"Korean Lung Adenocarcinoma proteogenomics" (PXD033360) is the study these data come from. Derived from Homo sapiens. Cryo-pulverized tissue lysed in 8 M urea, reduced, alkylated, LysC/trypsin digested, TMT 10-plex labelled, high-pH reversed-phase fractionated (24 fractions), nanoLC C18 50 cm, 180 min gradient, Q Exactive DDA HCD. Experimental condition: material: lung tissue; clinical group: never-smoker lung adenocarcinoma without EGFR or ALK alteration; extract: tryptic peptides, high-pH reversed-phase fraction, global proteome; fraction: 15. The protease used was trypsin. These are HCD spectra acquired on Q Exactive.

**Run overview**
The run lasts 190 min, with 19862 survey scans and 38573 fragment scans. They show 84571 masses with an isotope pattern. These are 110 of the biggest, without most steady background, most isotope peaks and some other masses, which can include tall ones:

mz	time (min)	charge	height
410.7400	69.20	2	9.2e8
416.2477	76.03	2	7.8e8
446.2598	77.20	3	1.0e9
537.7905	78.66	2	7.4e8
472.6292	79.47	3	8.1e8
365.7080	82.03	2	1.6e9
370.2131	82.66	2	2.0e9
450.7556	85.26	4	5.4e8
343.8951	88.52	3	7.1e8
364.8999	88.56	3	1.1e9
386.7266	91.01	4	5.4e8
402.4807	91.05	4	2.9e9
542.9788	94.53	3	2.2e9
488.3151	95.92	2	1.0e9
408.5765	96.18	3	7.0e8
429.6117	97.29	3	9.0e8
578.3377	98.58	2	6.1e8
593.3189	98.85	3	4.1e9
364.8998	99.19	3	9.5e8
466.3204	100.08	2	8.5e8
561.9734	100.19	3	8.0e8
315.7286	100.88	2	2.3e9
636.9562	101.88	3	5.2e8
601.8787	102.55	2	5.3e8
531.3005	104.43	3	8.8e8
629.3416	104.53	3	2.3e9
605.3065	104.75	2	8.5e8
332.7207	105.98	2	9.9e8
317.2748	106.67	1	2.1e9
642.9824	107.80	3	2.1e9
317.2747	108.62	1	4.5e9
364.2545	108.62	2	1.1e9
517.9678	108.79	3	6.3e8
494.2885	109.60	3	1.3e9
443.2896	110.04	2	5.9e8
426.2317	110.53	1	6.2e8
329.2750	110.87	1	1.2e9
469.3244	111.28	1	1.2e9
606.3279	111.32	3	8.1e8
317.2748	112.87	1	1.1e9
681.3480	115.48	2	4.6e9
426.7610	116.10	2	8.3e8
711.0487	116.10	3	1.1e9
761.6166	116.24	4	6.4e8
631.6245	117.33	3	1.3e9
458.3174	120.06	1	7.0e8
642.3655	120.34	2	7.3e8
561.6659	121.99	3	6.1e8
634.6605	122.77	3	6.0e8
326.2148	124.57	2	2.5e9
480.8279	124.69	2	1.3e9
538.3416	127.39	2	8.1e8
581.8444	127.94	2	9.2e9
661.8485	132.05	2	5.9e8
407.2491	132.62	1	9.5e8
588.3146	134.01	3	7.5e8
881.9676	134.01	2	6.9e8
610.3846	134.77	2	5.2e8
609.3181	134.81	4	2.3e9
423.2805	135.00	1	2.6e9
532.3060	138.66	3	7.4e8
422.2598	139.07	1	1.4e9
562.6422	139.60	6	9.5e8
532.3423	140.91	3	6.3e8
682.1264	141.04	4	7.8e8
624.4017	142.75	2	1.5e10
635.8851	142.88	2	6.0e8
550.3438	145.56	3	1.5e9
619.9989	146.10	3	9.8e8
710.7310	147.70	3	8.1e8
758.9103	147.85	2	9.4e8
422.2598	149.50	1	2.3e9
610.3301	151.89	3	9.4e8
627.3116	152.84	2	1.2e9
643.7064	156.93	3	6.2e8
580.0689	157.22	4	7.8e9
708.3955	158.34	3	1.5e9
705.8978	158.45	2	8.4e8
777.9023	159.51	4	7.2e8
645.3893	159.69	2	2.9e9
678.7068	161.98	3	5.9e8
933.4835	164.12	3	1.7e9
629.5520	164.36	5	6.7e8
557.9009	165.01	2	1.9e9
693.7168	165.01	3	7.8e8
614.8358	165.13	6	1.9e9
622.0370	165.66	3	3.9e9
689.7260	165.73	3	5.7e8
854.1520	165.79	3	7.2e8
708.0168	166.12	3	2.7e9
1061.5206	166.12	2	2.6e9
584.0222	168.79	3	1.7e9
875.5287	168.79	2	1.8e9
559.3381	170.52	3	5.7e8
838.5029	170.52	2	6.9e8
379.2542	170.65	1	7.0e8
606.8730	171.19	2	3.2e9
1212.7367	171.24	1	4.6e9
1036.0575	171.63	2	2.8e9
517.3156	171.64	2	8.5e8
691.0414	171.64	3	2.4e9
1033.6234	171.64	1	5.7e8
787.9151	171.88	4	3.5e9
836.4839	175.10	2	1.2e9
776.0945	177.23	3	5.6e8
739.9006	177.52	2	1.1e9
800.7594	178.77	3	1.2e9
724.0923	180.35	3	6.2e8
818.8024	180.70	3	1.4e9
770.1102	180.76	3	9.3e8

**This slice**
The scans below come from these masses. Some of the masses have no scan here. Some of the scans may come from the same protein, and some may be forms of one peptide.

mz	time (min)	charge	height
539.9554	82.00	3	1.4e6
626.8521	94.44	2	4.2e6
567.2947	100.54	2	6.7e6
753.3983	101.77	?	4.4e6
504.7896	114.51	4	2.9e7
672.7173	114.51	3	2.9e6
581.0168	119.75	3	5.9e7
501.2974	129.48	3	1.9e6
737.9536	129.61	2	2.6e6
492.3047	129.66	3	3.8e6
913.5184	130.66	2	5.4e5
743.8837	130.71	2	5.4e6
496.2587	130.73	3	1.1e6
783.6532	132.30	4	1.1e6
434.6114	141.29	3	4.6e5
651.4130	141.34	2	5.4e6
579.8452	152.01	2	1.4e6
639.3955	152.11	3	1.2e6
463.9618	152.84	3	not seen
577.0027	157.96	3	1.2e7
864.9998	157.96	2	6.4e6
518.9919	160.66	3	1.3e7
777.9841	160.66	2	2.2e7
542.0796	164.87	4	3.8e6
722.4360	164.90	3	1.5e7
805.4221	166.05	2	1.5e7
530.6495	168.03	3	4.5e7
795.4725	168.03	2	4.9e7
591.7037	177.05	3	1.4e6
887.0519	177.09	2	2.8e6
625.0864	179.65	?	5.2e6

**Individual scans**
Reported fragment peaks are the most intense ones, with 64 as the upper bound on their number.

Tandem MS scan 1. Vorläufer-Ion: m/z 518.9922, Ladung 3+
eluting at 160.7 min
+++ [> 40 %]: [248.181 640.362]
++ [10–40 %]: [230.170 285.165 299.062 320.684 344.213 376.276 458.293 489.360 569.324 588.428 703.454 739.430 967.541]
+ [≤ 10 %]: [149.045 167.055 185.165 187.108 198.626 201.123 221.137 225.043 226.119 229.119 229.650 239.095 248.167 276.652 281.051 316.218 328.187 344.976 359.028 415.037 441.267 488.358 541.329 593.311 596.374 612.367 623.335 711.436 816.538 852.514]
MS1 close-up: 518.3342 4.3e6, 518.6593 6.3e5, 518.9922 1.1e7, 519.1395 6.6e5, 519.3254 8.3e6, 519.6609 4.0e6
Interpretation: [+229.1629]-NPQAVLDVLK[+229.1629]
Match confidence: very strong
Not ruled out: none
Source protein: Serine/threonine-protein kinase PAK 2 (PAK2, Q13177) (or a close relative)
Fragment annotation: 201.123 -> int. LD-CO, 226.119 -> int. PQ, 229.119 -> int. LD, 230.170 -> intact tag, 316.218 -> a1, 328.187 -> int. VLD, 344.213 -> b1, 376.276 -> y1, 441.267 -> b2, 489.360 -> y2, 541.329 -> a3, 569.324 -> b3, 588.428 -> y3, 612.367 -> a4, 623.335 -> b4-NH3, 640.362 -> b4, 703.454 -> y4, 711.436 -> a5, 739.430 -> b5, 816.538 -> y5, 852.514 -> b6, 967.541 -> b7

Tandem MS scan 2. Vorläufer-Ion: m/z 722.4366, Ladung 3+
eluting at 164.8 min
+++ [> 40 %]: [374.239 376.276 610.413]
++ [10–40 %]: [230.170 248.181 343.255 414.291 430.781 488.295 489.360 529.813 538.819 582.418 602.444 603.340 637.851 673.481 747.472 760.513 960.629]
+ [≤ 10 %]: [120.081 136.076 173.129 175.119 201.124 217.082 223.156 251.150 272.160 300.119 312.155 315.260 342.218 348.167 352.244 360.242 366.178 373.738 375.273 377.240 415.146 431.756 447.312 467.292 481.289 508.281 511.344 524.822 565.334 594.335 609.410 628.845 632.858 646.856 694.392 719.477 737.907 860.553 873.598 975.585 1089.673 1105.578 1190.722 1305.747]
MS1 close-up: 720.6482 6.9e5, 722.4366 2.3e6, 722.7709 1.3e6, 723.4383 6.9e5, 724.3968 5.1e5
Interpretation: [+229.1629]-IAPVHIDTESISALIK[+229.1629]
Match confidence: very strong
Not ruled out: none
Source protein: Sister chromatid cohesion protein PDS5 homolog B (PDS5B, Q9NTI5)
Fragment annotation: 173.129 -> int. SI-CO, 201.124 -> int. SI, 217.082 -> int. DT, 223.156 -> int. HI-CO, 230.170 -> intact tag, 251.150 -> int. HI, 272.160 -> int. ISA, 315.260 -> a1, 343.255 -> b1, 366.178 -> int. HID, 374.239 -> b5^2+, 376.276 -> y1, 414.291 -> b2, 430.781 -> b6^2+, 488.295 -> b7^2+, 489.360 -> y2, 511.344 -> b3, 529.813 -> b8-H2O^2+, 538.819 -> b8^2+, 582.418 -> a4, 594.335 -> b9-H2O^2+, 602.444 -> y3, 603.340 -> b9^2+, 610.413 -> b4, 637.851 -> b10-H2O^2+, 646.856 -> b10^2+, 673.481 -> y4, 694.392 -> b11-H2O^2+, 719.477 -> a5, 737.907 -> b12-H2O^2+, 747.472 -> b5, 760.513 -> y5, 860.553 -> b6, 873.598 -> y6, 960.629 -> y7, 975.585 -> b7, 1089.673 -> y8, 1190.722 -> y9, 1305.747 -> y10

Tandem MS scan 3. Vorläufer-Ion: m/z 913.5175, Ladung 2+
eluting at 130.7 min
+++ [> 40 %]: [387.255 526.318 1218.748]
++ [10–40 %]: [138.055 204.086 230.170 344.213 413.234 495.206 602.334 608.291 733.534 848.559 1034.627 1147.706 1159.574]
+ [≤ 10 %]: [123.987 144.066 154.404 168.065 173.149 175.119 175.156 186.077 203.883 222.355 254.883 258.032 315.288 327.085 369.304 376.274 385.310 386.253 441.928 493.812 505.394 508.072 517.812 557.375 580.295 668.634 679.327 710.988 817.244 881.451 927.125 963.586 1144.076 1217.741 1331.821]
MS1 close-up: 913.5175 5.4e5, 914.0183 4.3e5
Interpretation: [+229.1629]-NC[+47.9847]LALADDK[+229.1629]K[+229.1629]
Match confidence: strong
Not ruled out: none
Source protein: Core histone macro-H2A.1 (MACROH2A1, O75367)
Fragment annotation: 230.170 -> intact tag, 344.213 -> b1, 376.274 -> y1, 495.206 -> b2, 517.812 -> y5^2+, 580.295 -> a3, 608.291 -> b3, 679.327 -> b4, 733.534 -> y2, 848.559 -> y3, 963.586 -> y4, 1034.627 -> y5, 1147.706 -> y6, 1218.748 -> y7, 1331.821 -> y8

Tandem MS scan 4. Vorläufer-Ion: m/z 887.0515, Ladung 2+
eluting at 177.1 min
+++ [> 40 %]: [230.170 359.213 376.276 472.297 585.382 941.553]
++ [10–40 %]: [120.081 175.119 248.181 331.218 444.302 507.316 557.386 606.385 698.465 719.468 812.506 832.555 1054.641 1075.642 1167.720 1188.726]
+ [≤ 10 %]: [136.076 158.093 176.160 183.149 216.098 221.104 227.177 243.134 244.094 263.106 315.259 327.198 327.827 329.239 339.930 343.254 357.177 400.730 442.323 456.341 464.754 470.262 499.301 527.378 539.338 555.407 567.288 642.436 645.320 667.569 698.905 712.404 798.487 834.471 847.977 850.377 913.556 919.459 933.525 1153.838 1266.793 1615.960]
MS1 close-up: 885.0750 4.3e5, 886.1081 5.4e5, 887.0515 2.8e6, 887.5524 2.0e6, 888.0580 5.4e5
Interpretation: [+229.1629]-ELIINEILVMK[+229.1629]
Match confidence: very strong
Not ruled out: none
Source protein: Serine/threonine-protein kinase PAK 2 (PAK2, Q13177)
Fragment annotation: 216.098 -> int. NE-CO, 227.177 -> int. LI, 230.170 -> intact tag, 243.134 -> int. EI, 244.094 -> int. NE, 331.218 -> a1, 357.177 -> int. INE, 359.213 -> b1, 376.276 -> y1, 444.302 -> a2, 470.262 -> int. IINE, 472.297 -> b2, 507.316 -> y2, 557.386 -> a3, 585.382 -> b3, 606.385 -> y3, 698.465 -> b4, 719.468 -> y4, 812.506 -> b5, 832.555 -> y5, 913.556 -> a6, 941.553 -> b6, 1054.641 -> b7, 1075.642 -> y7, 1167.720 -> b8, 1188.726 -> y8, 1266.793 -> b9

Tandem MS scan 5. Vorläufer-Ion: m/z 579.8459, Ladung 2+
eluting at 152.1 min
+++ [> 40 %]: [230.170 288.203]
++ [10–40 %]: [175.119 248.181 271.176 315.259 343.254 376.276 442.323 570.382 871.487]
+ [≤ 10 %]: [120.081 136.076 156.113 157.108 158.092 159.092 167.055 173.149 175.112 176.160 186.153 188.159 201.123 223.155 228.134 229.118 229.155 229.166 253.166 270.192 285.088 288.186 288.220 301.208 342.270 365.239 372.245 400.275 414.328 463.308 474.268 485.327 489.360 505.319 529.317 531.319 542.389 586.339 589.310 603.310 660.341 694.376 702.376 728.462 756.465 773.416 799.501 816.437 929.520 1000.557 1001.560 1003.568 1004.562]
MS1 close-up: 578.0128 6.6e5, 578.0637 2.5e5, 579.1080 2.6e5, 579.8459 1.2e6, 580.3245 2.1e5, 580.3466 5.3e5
Interpretation: [+229.1629]-IVQWDIR
Match confidence: very strong
Not ruled out: none
Source protein: Pre-mRNA-processing factor 17 (CDC40, O60508)
Fragment annotation: 157.108 -> y1-H2O, 158.092 -> y1-NH3, 159.092 -> Imm-W, 175.119 -> y1, 201.123 -> int. DI-CO, 228.134 -> int. VQ, 229.118 -> int. DI, 230.170 -> intact tag, 270.192 -> y2-H2O, 271.176 -> y2-NH3, 288.203 -> y2, 315.259 -> a1, 343.254 -> b1, 414.328 -> a2, 442.323 -> b2, 542.389 -> a3, 570.382 -> b3, 589.310 -> y4, 728.462 -> a4, 756.465 -> b4, 816.437 -> y6, 871.487 -> b5

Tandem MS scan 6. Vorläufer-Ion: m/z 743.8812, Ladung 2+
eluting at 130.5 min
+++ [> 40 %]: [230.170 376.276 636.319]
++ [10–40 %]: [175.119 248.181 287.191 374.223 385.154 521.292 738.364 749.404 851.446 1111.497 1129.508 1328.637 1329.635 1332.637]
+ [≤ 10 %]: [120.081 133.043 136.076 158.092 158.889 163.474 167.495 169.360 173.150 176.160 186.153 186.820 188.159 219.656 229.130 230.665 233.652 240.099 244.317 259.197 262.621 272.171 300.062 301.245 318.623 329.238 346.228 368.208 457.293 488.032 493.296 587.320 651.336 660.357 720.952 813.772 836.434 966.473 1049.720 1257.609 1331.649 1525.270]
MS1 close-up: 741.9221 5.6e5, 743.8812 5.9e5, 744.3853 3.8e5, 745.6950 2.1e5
Interpretation: [+229.1629]-GSFDISC[+57.0215]DK[+229.1629]
Match confidence: very strong
Not ruled out: none
Source protein: Cathelicidin antimicrobial peptide (CAMP, P49913)
Fragment annotation: 120.081 -> Imm-F, 133.043 -> Imm-C(cam), 230.170 -> intact tag, 259.197 -> a1, 287.191 -> b1, 346.228 -> a2, 374.223 -> b2, 376.276 -> y1, 493.296 -> a3, 521.292 -> b3, 636.319 -> b4, 651.336 -> y3, 738.364 -> y4, 749.404 -> b5, 836.434 -> b6, 851.446 -> y5, 966.473 -> y6, 1111.497 -> b8

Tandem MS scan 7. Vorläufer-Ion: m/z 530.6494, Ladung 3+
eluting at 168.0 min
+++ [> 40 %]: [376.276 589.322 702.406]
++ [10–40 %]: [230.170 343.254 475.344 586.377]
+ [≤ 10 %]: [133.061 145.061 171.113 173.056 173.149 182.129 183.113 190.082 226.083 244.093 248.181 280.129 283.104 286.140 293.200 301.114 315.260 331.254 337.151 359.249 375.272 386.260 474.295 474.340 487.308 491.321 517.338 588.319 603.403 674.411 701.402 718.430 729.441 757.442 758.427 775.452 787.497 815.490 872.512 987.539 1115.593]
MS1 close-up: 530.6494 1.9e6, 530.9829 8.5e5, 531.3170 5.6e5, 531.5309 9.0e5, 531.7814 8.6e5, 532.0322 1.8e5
Interpretation: [+229.1629]-IMDLLGDQVK[+229.1629]
Match confidence: very strong
Not ruled out: none
Source protein: Amine oxidase [flavin-containing] A (MAOA, P21397)
Fragment annotation: 145.061 -> int. GD-CO, 171.113 -> int. LG, 173.056 -> int. GD, 230.170 -> intact tag, 244.093 -> int. DQ, 286.140 -> int. LGD, 301.114 -> int. GDQ, 315.260 -> a1, 343.254 -> b1, 359.249 -> y1-NH3, 376.276 -> y1, 474.295 -> b2, 475.344 -> y2, 586.377 -> y3-NH3, 589.322 -> b3, 603.403 -> y3, 674.411 -> a4, 701.402 -> y4-NH3, 702.406 -> b4, 718.430 -> y4, 757.442 -> y5-H2O, 758.427 -> y5-NH3, 775.452 -> y5, 787.497 -> a5, 815.490 -> b5, 872.512 -> b6, 987.539 -> b7, 1115.593 -> b8

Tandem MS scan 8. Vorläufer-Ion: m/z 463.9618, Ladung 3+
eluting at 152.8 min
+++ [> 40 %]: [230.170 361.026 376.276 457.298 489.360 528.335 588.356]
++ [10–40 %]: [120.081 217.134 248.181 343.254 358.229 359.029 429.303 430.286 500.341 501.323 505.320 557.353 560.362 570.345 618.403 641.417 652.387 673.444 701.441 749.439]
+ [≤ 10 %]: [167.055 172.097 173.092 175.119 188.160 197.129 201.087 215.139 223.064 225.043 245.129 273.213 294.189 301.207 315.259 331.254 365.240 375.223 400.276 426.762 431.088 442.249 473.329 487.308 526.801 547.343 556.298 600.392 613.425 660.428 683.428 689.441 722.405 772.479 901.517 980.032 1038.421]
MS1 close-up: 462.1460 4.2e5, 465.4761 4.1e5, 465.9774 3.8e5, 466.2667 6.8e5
Interpretation: [+229.1629]-ISASLAELK[+229.1629]
Match confidence: very strong
Not ruled out: none
Source protein: Alpha-1,6-mannosylglycoprotein 6-beta-N-acetylglucosaminyltransferase A (MGAT5, Q09328)
Fragment annotation: 230.170 -> intact tag, 315.259 -> a1, 343.254 -> b1, 376.276 -> y1, 430.286 -> b2, 473.329 -> a3, 489.360 -> y2, 501.323 -> b3, 560.362 -> a4, 570.345 -> b4-H2O, 588.356 -> b4, 600.392 -> y3-H2O, 618.403 -> y3, 673.444 -> a5, 683.428 -> b5-H2O, 689.441 -> y4, 701.441 -> b5, 772.479 -> b6, 901.517 -> b7

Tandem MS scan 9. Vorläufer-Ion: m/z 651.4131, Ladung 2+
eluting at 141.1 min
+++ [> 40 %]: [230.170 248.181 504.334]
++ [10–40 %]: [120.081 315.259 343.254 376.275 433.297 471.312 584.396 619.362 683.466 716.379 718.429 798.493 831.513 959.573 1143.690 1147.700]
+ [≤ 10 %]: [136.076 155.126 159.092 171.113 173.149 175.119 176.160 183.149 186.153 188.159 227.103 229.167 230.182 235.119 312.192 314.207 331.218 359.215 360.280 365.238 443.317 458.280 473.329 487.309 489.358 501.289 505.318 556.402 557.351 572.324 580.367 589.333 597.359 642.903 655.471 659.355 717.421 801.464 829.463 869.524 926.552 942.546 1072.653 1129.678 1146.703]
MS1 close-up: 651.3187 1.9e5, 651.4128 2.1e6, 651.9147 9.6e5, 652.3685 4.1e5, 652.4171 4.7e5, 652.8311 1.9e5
Interpretation: [+229.1629]-LQLVDAGK[+229.1629]
Match confidence: very strong
Not ruled out: none
Source protein: Leucine-rich PPR motif-containing protein, mitochondrial (LRPPRC, P42704)
Fragment annotation: 230.170 -> intact tag, 315.259 -> a1, 343.254 -> b1, 376.275 -> y1, 433.297 -> y2, 443.317 -> a2, 471.312 -> b2, 487.309 -> y3-NH3, 504.334 -> y3, 556.402 -> a3, 584.396 -> b3, 619.362 -> y4, 642.903 -> parent-NH3^2+, 655.471 -> a4, 683.466 -> b4, 718.429 -> y5, 798.493 -> b5, 831.513 -> y6, 869.524 -> b6, 926.552 -> b7, 942.546 -> y7-NH3, 959.573 -> y7

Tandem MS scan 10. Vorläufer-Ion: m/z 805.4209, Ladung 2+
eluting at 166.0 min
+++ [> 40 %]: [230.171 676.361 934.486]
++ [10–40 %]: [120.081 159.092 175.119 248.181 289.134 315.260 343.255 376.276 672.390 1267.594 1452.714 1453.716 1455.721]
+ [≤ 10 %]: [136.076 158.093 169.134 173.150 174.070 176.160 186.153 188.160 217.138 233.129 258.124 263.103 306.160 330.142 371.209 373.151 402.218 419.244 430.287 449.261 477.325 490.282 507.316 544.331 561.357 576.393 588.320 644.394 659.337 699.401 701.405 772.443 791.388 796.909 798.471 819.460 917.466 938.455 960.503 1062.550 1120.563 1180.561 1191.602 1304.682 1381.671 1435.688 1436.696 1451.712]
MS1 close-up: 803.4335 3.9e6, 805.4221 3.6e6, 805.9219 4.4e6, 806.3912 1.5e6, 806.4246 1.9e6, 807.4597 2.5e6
Interpretation: [+229.1629]-ISNQFDWALMR
Match confidence: very strong
Not ruled out: none
Source protein: Leucine-rich PPR motif-containing protein, mitochondrial (LRPPRC, P42704)
Fragment annotation: 120.081 -> Imm-F, 158.093 -> y1-NH3, 159.092 -> Imm-W, 175.119 -> y1, 230.171 -> intact tag, 258.124 -> int. WA, 263.103 -> int. FD, 289.134 -> y2-NH3, 306.160 -> y2, 315.260 -> a1, 330.142 -> int. SNQ, 343.255 -> b1, 371.209 -> int. WAL, 373.151 -> int. DWA, 402.218 -> y3-NH3, 419.244 -> y3, 430.287 -> b2, 490.282 -> y4, 544.331 -> b3, 644.394 -> a4, 659.337 -> y5-NH3, 672.390 -> b4, 676.361 -> y5, 791.388 -> y6, 796.909 -> parent-NH3^2+, 819.460 -> b5, 917.466 -> b6-NH3, 934.486 -> b6, 938.455 -> y7, 1120.563 -> b7, 1180.561 -> y9, 1191.602 -> b8, 1267.594 -> y10, 1304.682 -> b9

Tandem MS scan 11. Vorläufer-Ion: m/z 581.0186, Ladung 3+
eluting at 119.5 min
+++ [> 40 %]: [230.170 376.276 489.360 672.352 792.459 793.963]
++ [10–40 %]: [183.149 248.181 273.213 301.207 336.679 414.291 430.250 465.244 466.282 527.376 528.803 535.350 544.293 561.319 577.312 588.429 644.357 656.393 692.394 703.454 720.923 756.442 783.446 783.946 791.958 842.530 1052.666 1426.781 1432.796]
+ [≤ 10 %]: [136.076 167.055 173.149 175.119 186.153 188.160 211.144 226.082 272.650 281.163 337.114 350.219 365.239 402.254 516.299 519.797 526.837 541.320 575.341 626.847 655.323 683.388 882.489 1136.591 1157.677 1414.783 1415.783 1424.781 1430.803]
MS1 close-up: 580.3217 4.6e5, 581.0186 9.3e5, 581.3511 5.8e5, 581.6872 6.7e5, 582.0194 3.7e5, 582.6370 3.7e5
Interpretation: [+229.1629]-AENQPIRDVLK[+229.1629]
Match confidence: very strong
Not ruled out: none
Source protein: Leucine-rich PPR motif-containing protein, mitochondrial (LRPPRC, P42704)
Fragment annotation: 183.149 -> int. PI-CO, 211.144 -> int. PI, 230.170 -> intact tag, 273.213 -> a1, 301.207 -> b1, 376.276 -> y1, 402.254 -> a2, 430.250 -> b2, 489.360 -> y2, 516.299 -> a3, 519.797 -> b7^2+, 526.837 -> y7-NH3^2+, 535.350 -> y7^2+, 544.293 -> b3, 575.341 -> parent-NH3^3+, 577.312 -> b8^2+, 588.429 -> y3, 626.847 -> b9^2+, 644.357 -> a4, 655.323 -> b4-NH3, 672.352 -> b4, 683.388 -> b10^2+, 703.454 -> y4, 720.923 -> y10^2+, 842.530 -> y5-NH3, 882.489 -> b6, 1052.666 -> y7-NH3, 1136.591 -> b8-NH3

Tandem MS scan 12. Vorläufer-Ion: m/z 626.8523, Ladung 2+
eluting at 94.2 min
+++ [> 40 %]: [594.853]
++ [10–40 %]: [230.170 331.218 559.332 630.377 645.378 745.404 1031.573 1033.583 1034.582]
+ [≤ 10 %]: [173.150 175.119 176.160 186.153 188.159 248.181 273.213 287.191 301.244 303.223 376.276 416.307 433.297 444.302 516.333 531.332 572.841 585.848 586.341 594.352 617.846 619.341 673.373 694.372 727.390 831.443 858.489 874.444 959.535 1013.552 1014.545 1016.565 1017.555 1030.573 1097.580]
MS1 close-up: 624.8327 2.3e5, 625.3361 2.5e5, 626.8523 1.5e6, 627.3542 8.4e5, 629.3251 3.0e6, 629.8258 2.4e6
Interpretation: [+229.1629]-TIDNM[+15.9949]GK[+229.1629]
Match confidence: very strong
Not ruled out: none
Source protein: Amine oxidase [flavin-containing] A (MAOA, P21397)
Fragment annotation: 230.170 -> intact tag, 303.223 -> a1, 331.218 -> b1, 376.276 -> y1, 416.307 -> a2, 433.297 -> y2, 444.302 -> b2, 516.333 -> y3-CH4SO, 531.332 -> a3, 559.332 -> b3, 594.853 -> parent-CH4SO^2+, 617.846 -> parent-H2O^2+, 630.377 -> y4-CH4SO, 645.378 -> a4, 673.373 -> b4, 694.372 -> y4, 745.404 -> y5-CH4SO, 858.489 -> y6-CH4SO

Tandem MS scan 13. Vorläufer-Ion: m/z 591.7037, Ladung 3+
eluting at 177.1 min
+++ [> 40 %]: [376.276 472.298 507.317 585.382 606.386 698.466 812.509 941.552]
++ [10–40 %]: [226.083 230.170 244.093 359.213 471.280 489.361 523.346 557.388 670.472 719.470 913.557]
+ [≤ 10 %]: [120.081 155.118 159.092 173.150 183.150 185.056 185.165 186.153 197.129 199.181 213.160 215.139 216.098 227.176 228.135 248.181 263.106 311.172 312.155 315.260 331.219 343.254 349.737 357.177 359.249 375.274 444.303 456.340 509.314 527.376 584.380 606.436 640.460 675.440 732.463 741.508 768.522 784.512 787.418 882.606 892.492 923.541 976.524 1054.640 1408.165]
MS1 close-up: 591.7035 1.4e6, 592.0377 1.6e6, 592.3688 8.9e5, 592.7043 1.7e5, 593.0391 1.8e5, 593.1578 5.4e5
Same neutral mass as scan 4, in a different charge state and at about the same time. The peaks in common include scan 4's b4, b5, b6, b7, y1, y2, y3 and y4.
Interpretation: [+229.1629]-ELIINEILVMK[+229.1629]
Match confidence: very strong
Not ruled out: none
Source protein: Serine/threonine-protein kinase PAK 2 (PAK2, Q13177)
Fragment annotation: 185.165 -> int. LV-CO, 199.181 -> int. LI-CO, 213.160 -> int. LV, 216.098 -> int. NE-CO, 226.083 -> int. NE-H2O, 227.176 -> int. LI, 228.135 -> int. IN, 230.170 -> intact tag, 244.093 -> int. NE, 331.219 -> a1, 357.177 -> int. INE, 359.213 -> b1, 359.249 -> y1-NH3, 376.276 -> y1, 444.303 -> a2, 472.298 -> b2, 507.317 -> y2, 557.388 -> a3, 585.382 -> b3, 606.386 -> y3, 670.472 -> a4, 698.466 -> b4, 719.470 -> y4, 784.512 -> a5, 812.509 -> b5, 913.557 -> a6, 923.541 -> b6-H2O, 941.552 -> b6, 1054.640 -> b7

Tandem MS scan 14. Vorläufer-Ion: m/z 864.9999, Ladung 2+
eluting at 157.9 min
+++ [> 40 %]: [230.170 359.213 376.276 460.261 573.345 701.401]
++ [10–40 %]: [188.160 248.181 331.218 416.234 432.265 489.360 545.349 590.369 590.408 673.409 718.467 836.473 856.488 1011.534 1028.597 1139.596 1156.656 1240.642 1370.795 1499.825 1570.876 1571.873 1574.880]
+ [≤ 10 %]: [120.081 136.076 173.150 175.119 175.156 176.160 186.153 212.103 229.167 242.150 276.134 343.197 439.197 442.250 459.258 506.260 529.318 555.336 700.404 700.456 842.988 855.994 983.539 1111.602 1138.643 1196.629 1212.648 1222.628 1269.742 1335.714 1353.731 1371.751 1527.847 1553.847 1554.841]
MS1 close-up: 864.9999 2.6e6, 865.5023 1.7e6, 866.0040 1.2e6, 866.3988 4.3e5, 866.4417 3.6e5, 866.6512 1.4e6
Interpretation: [+229.1629]-ETLQYFQTLK[+229.1629]
Match confidence: very strong
Not ruled out: none
Source protein: Geranylgeranyl transferase type-2 subunit alpha (RABGGTA, Q92696)
Fragment annotation: 120.081 -> Imm-F, 136.076 -> Imm-Y, 230.170 -> intact tag, 242.150 -> int. LQ, 276.134 -> int. FQ, 331.218 -> a1, 343.197 -> int. TLQ, 359.213 -> b1, 376.276 -> y1, 432.265 -> a2, 439.197 -> int. QYF, 442.250 -> b2-H2O, 460.261 -> b2, 489.360 -> y2, 506.260 -> int. TLQY, 545.349 -> a3, 555.336 -> b3-H2O, 573.345 -> b3, 590.408 -> y3, 673.409 -> a4, 700.456 -> y4-H2O, 701.401 -> b4, 718.467 -> y4, 855.994 -> parent-H2O^2+, 856.488 -> parent-NH3^2+, 983.539 -> a6, 1011.534 -> b6, 1028.597 -> y6, 1111.602 -> a7, 1138.643 -> y7-H2O, 1139.596 -> b7, 1156.656 -> y7, 1212.648 -> a8, 1222.628 -> b8-H2O, 1240.642 -> b8, 1269.742 -> y8, 1335.714 -> b9-H2O, 1353.731 -> b9, 1370.795 -> y9

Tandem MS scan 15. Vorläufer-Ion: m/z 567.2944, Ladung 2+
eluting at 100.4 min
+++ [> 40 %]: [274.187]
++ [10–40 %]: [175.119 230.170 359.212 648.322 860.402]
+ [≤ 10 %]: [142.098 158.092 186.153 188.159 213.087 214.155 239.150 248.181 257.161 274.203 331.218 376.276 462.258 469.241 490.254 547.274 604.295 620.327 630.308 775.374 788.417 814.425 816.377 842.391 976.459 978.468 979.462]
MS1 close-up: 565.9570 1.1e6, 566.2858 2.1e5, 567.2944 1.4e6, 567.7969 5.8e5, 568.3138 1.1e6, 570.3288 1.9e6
Interpretation: [+229.1629]-EMGTPDVR
Match confidence: very strong
Not ruled out: none
Source protein: Large ribosomal subunit protein eL31 (RPL31, P62899)
Fragment annotation: 158.092 -> y1-NH3, 175.119 -> y1, 213.087 -> int. PD, 230.170 -> intact tag, 257.161 -> y2-NH3, 274.187 -> y2, 331.218 -> a1, 359.212 -> b1, 462.258 -> a2, 469.241 -> y4-NH3, 490.254 -> b2, 547.274 -> b3, 620.327 -> a4, 630.308 -> b4-H2O, 648.322 -> b4, 775.374 -> y7, 842.391 -> b6-H2O, 860.402 -> b6

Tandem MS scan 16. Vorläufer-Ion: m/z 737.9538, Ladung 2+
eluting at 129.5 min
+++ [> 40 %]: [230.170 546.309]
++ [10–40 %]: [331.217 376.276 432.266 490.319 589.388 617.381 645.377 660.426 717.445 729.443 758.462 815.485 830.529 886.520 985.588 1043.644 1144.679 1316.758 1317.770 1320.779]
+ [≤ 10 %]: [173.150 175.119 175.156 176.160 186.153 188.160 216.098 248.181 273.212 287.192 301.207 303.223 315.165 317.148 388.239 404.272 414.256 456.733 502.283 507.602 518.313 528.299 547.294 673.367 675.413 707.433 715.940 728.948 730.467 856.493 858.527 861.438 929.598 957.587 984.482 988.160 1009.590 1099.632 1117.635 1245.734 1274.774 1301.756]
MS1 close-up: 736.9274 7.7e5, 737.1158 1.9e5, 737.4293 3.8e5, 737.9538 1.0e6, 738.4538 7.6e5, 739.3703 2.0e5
Interpretation: [+229.1629]-TTNVLGAVNK[+229.1629]
Match confidence: very strong
Not ruled out: none
Source protein: Sister chromatid cohesion protein PDS5 homolog B (PDS5B, Q9NTI5)
Fragment annotation: 216.098 -> int. TN, 230.170 -> intact tag, 303.223 -> a1, 315.165 -> int. TNV, 331.217 -> b1, 376.276 -> y1, 404.272 -> a2, 414.256 -> b2-H2O, 432.266 -> b2, 490.319 -> y2, 518.313 -> a3, 528.299 -> b3-H2O, 546.309 -> b3, 589.388 -> y3, 617.381 -> a4, 645.377 -> b4, 660.426 -> y4, 717.445 -> y5, 728.948 -> parent-H2O^2+, 729.443 -> parent-NH3^2+, 730.467 -> a5, 758.462 -> b5, 815.485 -> b6, 830.529 -> y6, 858.527 -> a7, 886.520 -> b7, 929.598 -> y7, 957.587 -> a8, 985.588 -> b8, 1043.644 -> y8, 1099.632 -> b9, 1144.679 -> y9

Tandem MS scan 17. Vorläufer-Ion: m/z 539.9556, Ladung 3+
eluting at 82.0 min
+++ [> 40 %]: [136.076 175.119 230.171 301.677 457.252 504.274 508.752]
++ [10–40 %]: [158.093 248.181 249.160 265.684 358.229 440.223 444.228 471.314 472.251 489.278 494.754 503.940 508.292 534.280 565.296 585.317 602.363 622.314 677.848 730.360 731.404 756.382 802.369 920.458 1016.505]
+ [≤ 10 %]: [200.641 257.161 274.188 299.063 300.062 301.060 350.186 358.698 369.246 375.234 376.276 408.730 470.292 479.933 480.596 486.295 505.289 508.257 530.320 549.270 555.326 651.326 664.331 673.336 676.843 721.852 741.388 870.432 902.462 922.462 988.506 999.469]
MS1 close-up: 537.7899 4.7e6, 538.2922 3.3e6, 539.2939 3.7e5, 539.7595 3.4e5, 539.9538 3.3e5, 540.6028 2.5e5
Interpretation: [+229.1629]-RTDNGNELNTVR
Match confidence: very strong
Not ruled out: none
Source protein: Fatty acid-binding protein, intestinal (FABP2, P12104)
Fragment annotation: 158.093 -> y1-NH3, 175.119 -> y1, 230.171 -> intact tag, 257.161 -> y2-NH3, 274.188 -> y2, 301.677 -> b3^2+, 350.186 -> b4-NH3^2+, 358.698 -> b4^2+, 375.234 -> y3, 444.228 -> b6^2+, 470.292 -> b2-NH3, 472.251 -> y4-NH3, 489.278 -> y4, 508.752 -> b7^2+, 534.280 -> parent-NH3^3+, 565.296 -> b8^2+, 585.317 -> b3-NH3, 602.363 -> y5, 622.314 -> b9^2+, 664.331 -> b10-NH3^2+, 731.404 -> y6, 756.382 -> b5-NH3, 870.432 -> b6-NH3, 902.462 -> y8, 988.506 -> a7, 999.469 -> b7-NH3, 1016.505 -> b7

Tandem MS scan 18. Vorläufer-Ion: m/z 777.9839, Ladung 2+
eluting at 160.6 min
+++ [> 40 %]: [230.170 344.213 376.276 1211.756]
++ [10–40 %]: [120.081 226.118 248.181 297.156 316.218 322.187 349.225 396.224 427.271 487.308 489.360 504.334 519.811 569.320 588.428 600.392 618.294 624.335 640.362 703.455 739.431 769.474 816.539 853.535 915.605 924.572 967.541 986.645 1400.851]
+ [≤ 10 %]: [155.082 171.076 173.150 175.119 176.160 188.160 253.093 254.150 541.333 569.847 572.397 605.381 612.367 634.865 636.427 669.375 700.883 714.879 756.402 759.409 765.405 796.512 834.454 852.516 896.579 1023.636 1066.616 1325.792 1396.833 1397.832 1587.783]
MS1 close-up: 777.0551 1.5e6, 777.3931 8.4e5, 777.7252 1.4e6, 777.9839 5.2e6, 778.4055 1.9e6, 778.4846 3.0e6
Same neutral mass as scan 1, at another charge and at about the same time. Recurring here: scan 1's b5, b6, b7, y1, y2, y3, y4 and y5.
Interpretation: [+229.1629]-NPQAVLDVLK[+229.1629]
Match confidence: very strong
Not ruled out: none
Source protein: Serine/threonine-protein kinase PAK 2 (PAK2, Q13177) (or a close relative)
Fragment annotation: 226.118 -> int. PQ, 230.170 -> intact tag, 297.156 -> int. PQA, 316.218 -> a1, 344.213 -> b1, 376.276 -> y1, 396.224 -> int. PQAV, 489.360 -> y2, 541.333 -> a3, 569.320 -> b3, 588.428 -> y3, 612.367 -> a4, 624.335 -> int. PQAVLD, 640.362 -> b4, 703.455 -> y4, 739.431 -> b5, 769.474 -> parent-NH3^2+, 816.539 -> y5, 852.516 -> b6, 915.605 -> y6, 967.541 -> b7, 986.645 -> y7, 1066.616 -> b8, 1211.756 -> y9

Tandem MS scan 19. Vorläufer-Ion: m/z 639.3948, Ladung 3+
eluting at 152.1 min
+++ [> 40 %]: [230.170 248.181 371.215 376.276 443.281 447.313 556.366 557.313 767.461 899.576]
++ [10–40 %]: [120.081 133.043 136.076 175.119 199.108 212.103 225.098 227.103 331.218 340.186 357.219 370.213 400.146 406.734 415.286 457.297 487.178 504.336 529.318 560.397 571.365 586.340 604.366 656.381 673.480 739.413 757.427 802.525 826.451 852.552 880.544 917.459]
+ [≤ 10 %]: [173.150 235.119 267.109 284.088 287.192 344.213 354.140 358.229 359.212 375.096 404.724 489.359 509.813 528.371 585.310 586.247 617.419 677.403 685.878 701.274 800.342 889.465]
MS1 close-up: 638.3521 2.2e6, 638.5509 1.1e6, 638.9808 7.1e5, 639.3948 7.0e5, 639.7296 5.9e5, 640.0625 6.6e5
Interpretation: [+229.1629]-GGVLPNIHPELLAK[+229.1629]
Match confidence: very strong
Not ruled out: none
Source protein: Core histone macro-H2A.1 (MACROH2A1, O75367)
Fragment annotation: 199.108 -> int. PE-CO, 212.103 -> int. PN, 227.103 -> int. PE, 230.170 -> intact tag, 235.119 -> int. HP, 287.192 -> b1, 340.186 -> int. PEL, 344.213 -> b2, 376.276 -> y1, 415.286 -> a3, 443.281 -> b3, 447.313 -> y2, 509.813 -> y7-H2O^2+, 528.371 -> a4, 556.366 -> b4, 560.397 -> y3, 673.480 -> y4, 767.461 -> b6, 802.525 -> y5, 852.552 -> a7, 880.544 -> b7, 899.576 -> y6

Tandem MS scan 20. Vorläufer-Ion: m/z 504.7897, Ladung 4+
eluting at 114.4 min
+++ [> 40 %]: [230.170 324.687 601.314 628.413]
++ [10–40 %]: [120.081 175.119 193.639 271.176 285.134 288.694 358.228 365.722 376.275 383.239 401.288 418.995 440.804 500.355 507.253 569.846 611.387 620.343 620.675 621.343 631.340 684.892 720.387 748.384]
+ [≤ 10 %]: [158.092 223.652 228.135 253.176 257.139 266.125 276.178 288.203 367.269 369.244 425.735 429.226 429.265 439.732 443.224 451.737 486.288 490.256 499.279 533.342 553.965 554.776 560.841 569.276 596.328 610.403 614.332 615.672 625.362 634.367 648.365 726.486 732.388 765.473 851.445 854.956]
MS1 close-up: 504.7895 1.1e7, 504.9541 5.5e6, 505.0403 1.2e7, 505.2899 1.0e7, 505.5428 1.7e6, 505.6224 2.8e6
Interpretation: [+229.1629]-RFDTEEEFK[+229.1629]K[+229.1629]
Match confidence: very strong
Not ruled out: none
Source protein: Arginine--tRNA ligase, cytoplasmic (RARS1, P54136)
Fragment annotation: 120.081 -> Imm-F, 193.639 -> b1^2+, 230.170 -> intact tag, 324.687 -> b3^2+, 367.269 -> y2^2+, 376.275 -> y1, 439.732 -> b5^2+, 440.804 -> y3^2+, 533.342 -> b2, 560.841 -> y5-H2O^2+, 569.846 -> y5^2+, 625.362 -> y6-H2O^2+, 631.340 -> b3-NH3, 634.367 -> y6^2+, 648.365 -> b3, 684.892 -> y7^2+, 732.388 -> b4-NH3
Probable co-eluting peptide: [+229.1629]-QAGDFHQVIIR, charge 3, m/z 504.95; its peaks: 175.119 -> y1, 288.203 -> y2, 401.288 -> y3, 429.265 -> b2, 486.288 -> b3, 500.355 -> y4, 601.314 -> b4, 628.413 -> y5, 748.384 -> b5, 765.473 -> y6

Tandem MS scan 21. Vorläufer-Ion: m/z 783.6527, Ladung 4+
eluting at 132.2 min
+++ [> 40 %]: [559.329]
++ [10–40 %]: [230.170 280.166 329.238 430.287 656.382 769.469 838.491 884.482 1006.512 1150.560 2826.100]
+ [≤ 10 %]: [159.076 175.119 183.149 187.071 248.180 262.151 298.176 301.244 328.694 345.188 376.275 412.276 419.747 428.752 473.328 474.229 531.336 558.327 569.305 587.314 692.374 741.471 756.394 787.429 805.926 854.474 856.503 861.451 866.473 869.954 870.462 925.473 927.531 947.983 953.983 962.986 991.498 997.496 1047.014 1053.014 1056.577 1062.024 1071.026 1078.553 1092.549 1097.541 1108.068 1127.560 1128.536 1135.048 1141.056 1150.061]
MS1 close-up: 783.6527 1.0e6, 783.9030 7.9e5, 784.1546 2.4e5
Interpretation: [+229.1629]-VTEPISAESGEQVERVNEPSILEM[+15.9949]SR
Match confidence: strong
Not ruled out: none
Source protein: Apolipoprotein L1 (APOL1, O14791)
Fragment annotation: 159.076 -> int. SA, 175.119 -> y1, 187.071 -> int. GE, 230.170 -> intact tag, 262.151 -> y2, 280.166 -> int. PIS-H2O, 298.176 -> int. PIS, 301.244 -> a1, 329.238 -> b1, 345.188 -> y3-CH4SO, 412.276 -> b2-H2O, 430.287 -> b2, 474.229 -> y4-CH4SO, 531.336 -> a3, 559.329 -> b3, 587.314 -> y5-CH4SO, 656.382 -> b4, 741.471 -> a5, 769.469 -> b5, 787.429 -> y7-CH4SO, 838.491 -> b6-H2O, 856.503 -> b6, 884.482 -> y8-CH4SO, 927.531 -> b7, 1056.577 -> b8, 1092.549 -> b18^2+

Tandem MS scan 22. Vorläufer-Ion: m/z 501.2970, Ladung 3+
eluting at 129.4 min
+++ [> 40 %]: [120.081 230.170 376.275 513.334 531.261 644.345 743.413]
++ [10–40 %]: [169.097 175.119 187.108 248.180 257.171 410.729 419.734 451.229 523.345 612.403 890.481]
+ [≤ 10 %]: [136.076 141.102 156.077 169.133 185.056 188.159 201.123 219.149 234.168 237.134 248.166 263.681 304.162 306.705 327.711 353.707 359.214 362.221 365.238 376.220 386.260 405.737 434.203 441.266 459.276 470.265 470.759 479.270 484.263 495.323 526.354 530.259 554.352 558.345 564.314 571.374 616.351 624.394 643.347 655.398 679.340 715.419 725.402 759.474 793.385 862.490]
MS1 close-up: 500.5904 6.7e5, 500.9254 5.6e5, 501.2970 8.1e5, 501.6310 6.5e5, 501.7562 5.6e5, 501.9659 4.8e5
Interpretation: [+229.1629]-EGDIVFVHK[+229.1629]
Match confidence: very strong
Not ruled out: none
Source protein: E3 ubiquitin-protein ligase SH3RF1 (SH3RF1, Q7Z6J0) (or a close relative)
Fragment annotation: 120.081 -> Imm-F, 230.170 -> intact tag, 237.134 -> int. VH, 257.171 -> y2^2+, 306.705 -> y3^2+, 359.214 -> b1, 376.275 -> y1, 495.323 -> y2-H2O, 513.334 -> y2, 531.261 -> b3, 612.403 -> y3, 616.351 -> a4, 644.345 -> b4, 715.419 -> a5, 725.402 -> b5-H2O, 743.413 -> b5, 759.474 -> y4, 862.490 -> a6, 890.481 -> b6

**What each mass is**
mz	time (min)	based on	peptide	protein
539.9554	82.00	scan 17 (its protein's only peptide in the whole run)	[+229.1629]-RTDNGNELNTVR	FABP2 (rests on one peptide)
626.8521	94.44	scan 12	[+229.1629]-TIDNM[+15.9949]GK[+229.1629]	MAOA
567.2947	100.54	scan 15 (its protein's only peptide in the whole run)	[+229.1629]-EMGTPDVR	RPL31 (rests on one peptide)
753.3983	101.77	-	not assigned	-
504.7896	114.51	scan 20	[+229.1629]-RFDTEEEFK[+229.1629]K[+229.1629]	RARS1
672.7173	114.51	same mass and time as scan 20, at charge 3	[+229.1629]-RFDTEEEFK[+229.1629]K[+229.1629]	RARS1
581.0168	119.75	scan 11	[+229.1629]-AENQPIRDVLK[+229.1629]	LRPPRC
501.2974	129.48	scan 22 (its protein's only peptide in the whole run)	[+229.1629]-EGDIVFVHK[+229.1629]	SH3RF1 (or a close relative) (rests on one peptide)
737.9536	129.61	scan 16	[+229.1629]-TTNVLGAVNK[+229.1629]	PDS5B
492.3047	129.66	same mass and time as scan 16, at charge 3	[+229.1629]-TTNVLGAVNK[+229.1629]	PDS5B
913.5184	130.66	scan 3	[+229.1629]-NC[+47.9847]LALADDK[+229.1629]K[+229.1629]	MACROH2A1
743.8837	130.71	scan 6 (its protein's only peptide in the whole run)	[+229.1629]-GSFDISC[+57.0215]DK[+229.1629]	CAMP (rests on one peptide)
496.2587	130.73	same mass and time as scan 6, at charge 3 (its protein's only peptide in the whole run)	[+229.1629]-GSFDISC[+57.0215]DK[+229.1629]	CAMP (rests on one peptide)
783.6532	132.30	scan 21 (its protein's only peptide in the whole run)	[+229.1629]-VTEPISAESGEQVERVNEPSILEM[+15.9949]SR	APOL1 (rests on one peptide)
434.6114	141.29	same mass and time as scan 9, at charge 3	[+229.1629]-LQLVDAGK[+229.1629]	LRPPRC
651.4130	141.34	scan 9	[+229.1629]-LQLVDAGK[+229.1629]	LRPPRC
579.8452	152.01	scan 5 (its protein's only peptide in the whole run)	[+229.1629]-IVQWDIR	CDC40 (rests on one peptide)
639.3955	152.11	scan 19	[+229.1629]-GGVLPNIHPELLAK[+229.1629]	MACROH2A1
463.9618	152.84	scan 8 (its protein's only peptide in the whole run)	[+229.1629]-ISASLAELK[+229.1629]	MGAT5 (rests on one peptide)
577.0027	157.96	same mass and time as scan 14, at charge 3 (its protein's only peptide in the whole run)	[+229.1629]-ETLQYFQTLK[+229.1629]	RABGGTA (rests on one peptide)
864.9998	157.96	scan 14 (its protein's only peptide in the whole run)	[+229.1629]-ETLQYFQTLK[+229.1629]	RABGGTA (rests on one peptide)
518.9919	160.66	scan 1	[+229.1629]-NPQAVLDVLK[+229.1629]	PAK2 (or a close relative)
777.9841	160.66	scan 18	[+229.1629]-NPQAVLDVLK[+229.1629]	PAK2 (or a close relative)
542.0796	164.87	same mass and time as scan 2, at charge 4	[+229.1629]-IAPVHIDTESISALIK[+229.1629]	PDS5B
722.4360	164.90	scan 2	[+229.1629]-IAPVHIDTESISALIK[+229.1629]	PDS5B
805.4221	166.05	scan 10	[+229.1629]-ISNQFDWALMR	LRPPRC
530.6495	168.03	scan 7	[+229.1629]-IMDLLGDQVK[+229.1629]	MAOA
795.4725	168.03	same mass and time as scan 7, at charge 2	[+229.1629]-IMDLLGDQVK[+229.1629]	MAOA
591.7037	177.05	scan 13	[+229.1629]-ELIINEILVMK[+229.1629]	PAK2
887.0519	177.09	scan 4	[+229.1629]-ELIINEILVMK[+229.1629]	PAK2
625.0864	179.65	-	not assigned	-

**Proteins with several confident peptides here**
- Scans 1, 4, 13 and 18: 2 peptides of Serine/threonine-protein kinase PAK 2 (PAK2, Q13177). These scans cover residues 119-128 and 289-299 of its 524 residues. 1 of the peptides could also come from a close relative.
- Scans 2 and 16: 2 peptides of Sister chromatid cohesion protein PDS5 homolog B (PDS5B, Q9NTI5). These scans cover residues 608-623 and 1127-1136 of its 1447 residues.
- Scans 3 and 19: 2 peptides of Core histone macro-H2A.1 (MACROH2A1, O75367). These scans cover residues 103-116 and 293-302 of its 369 residues.
- Scans 7 and 12: 2 peptides of Amine oxidase [flavin-containing] A (MAOA, P21397). These scans cover residues 130-136 and 230-239 of its 527 residues.
- Scans 9, 10 and 11: 3 peptides of Leucine-rich PPR motif-containing protein, mitochondrial (LRPPRC, P42704). These scans cover residues 79-89, 673-683 and 1259-1266 of its 1394 residues.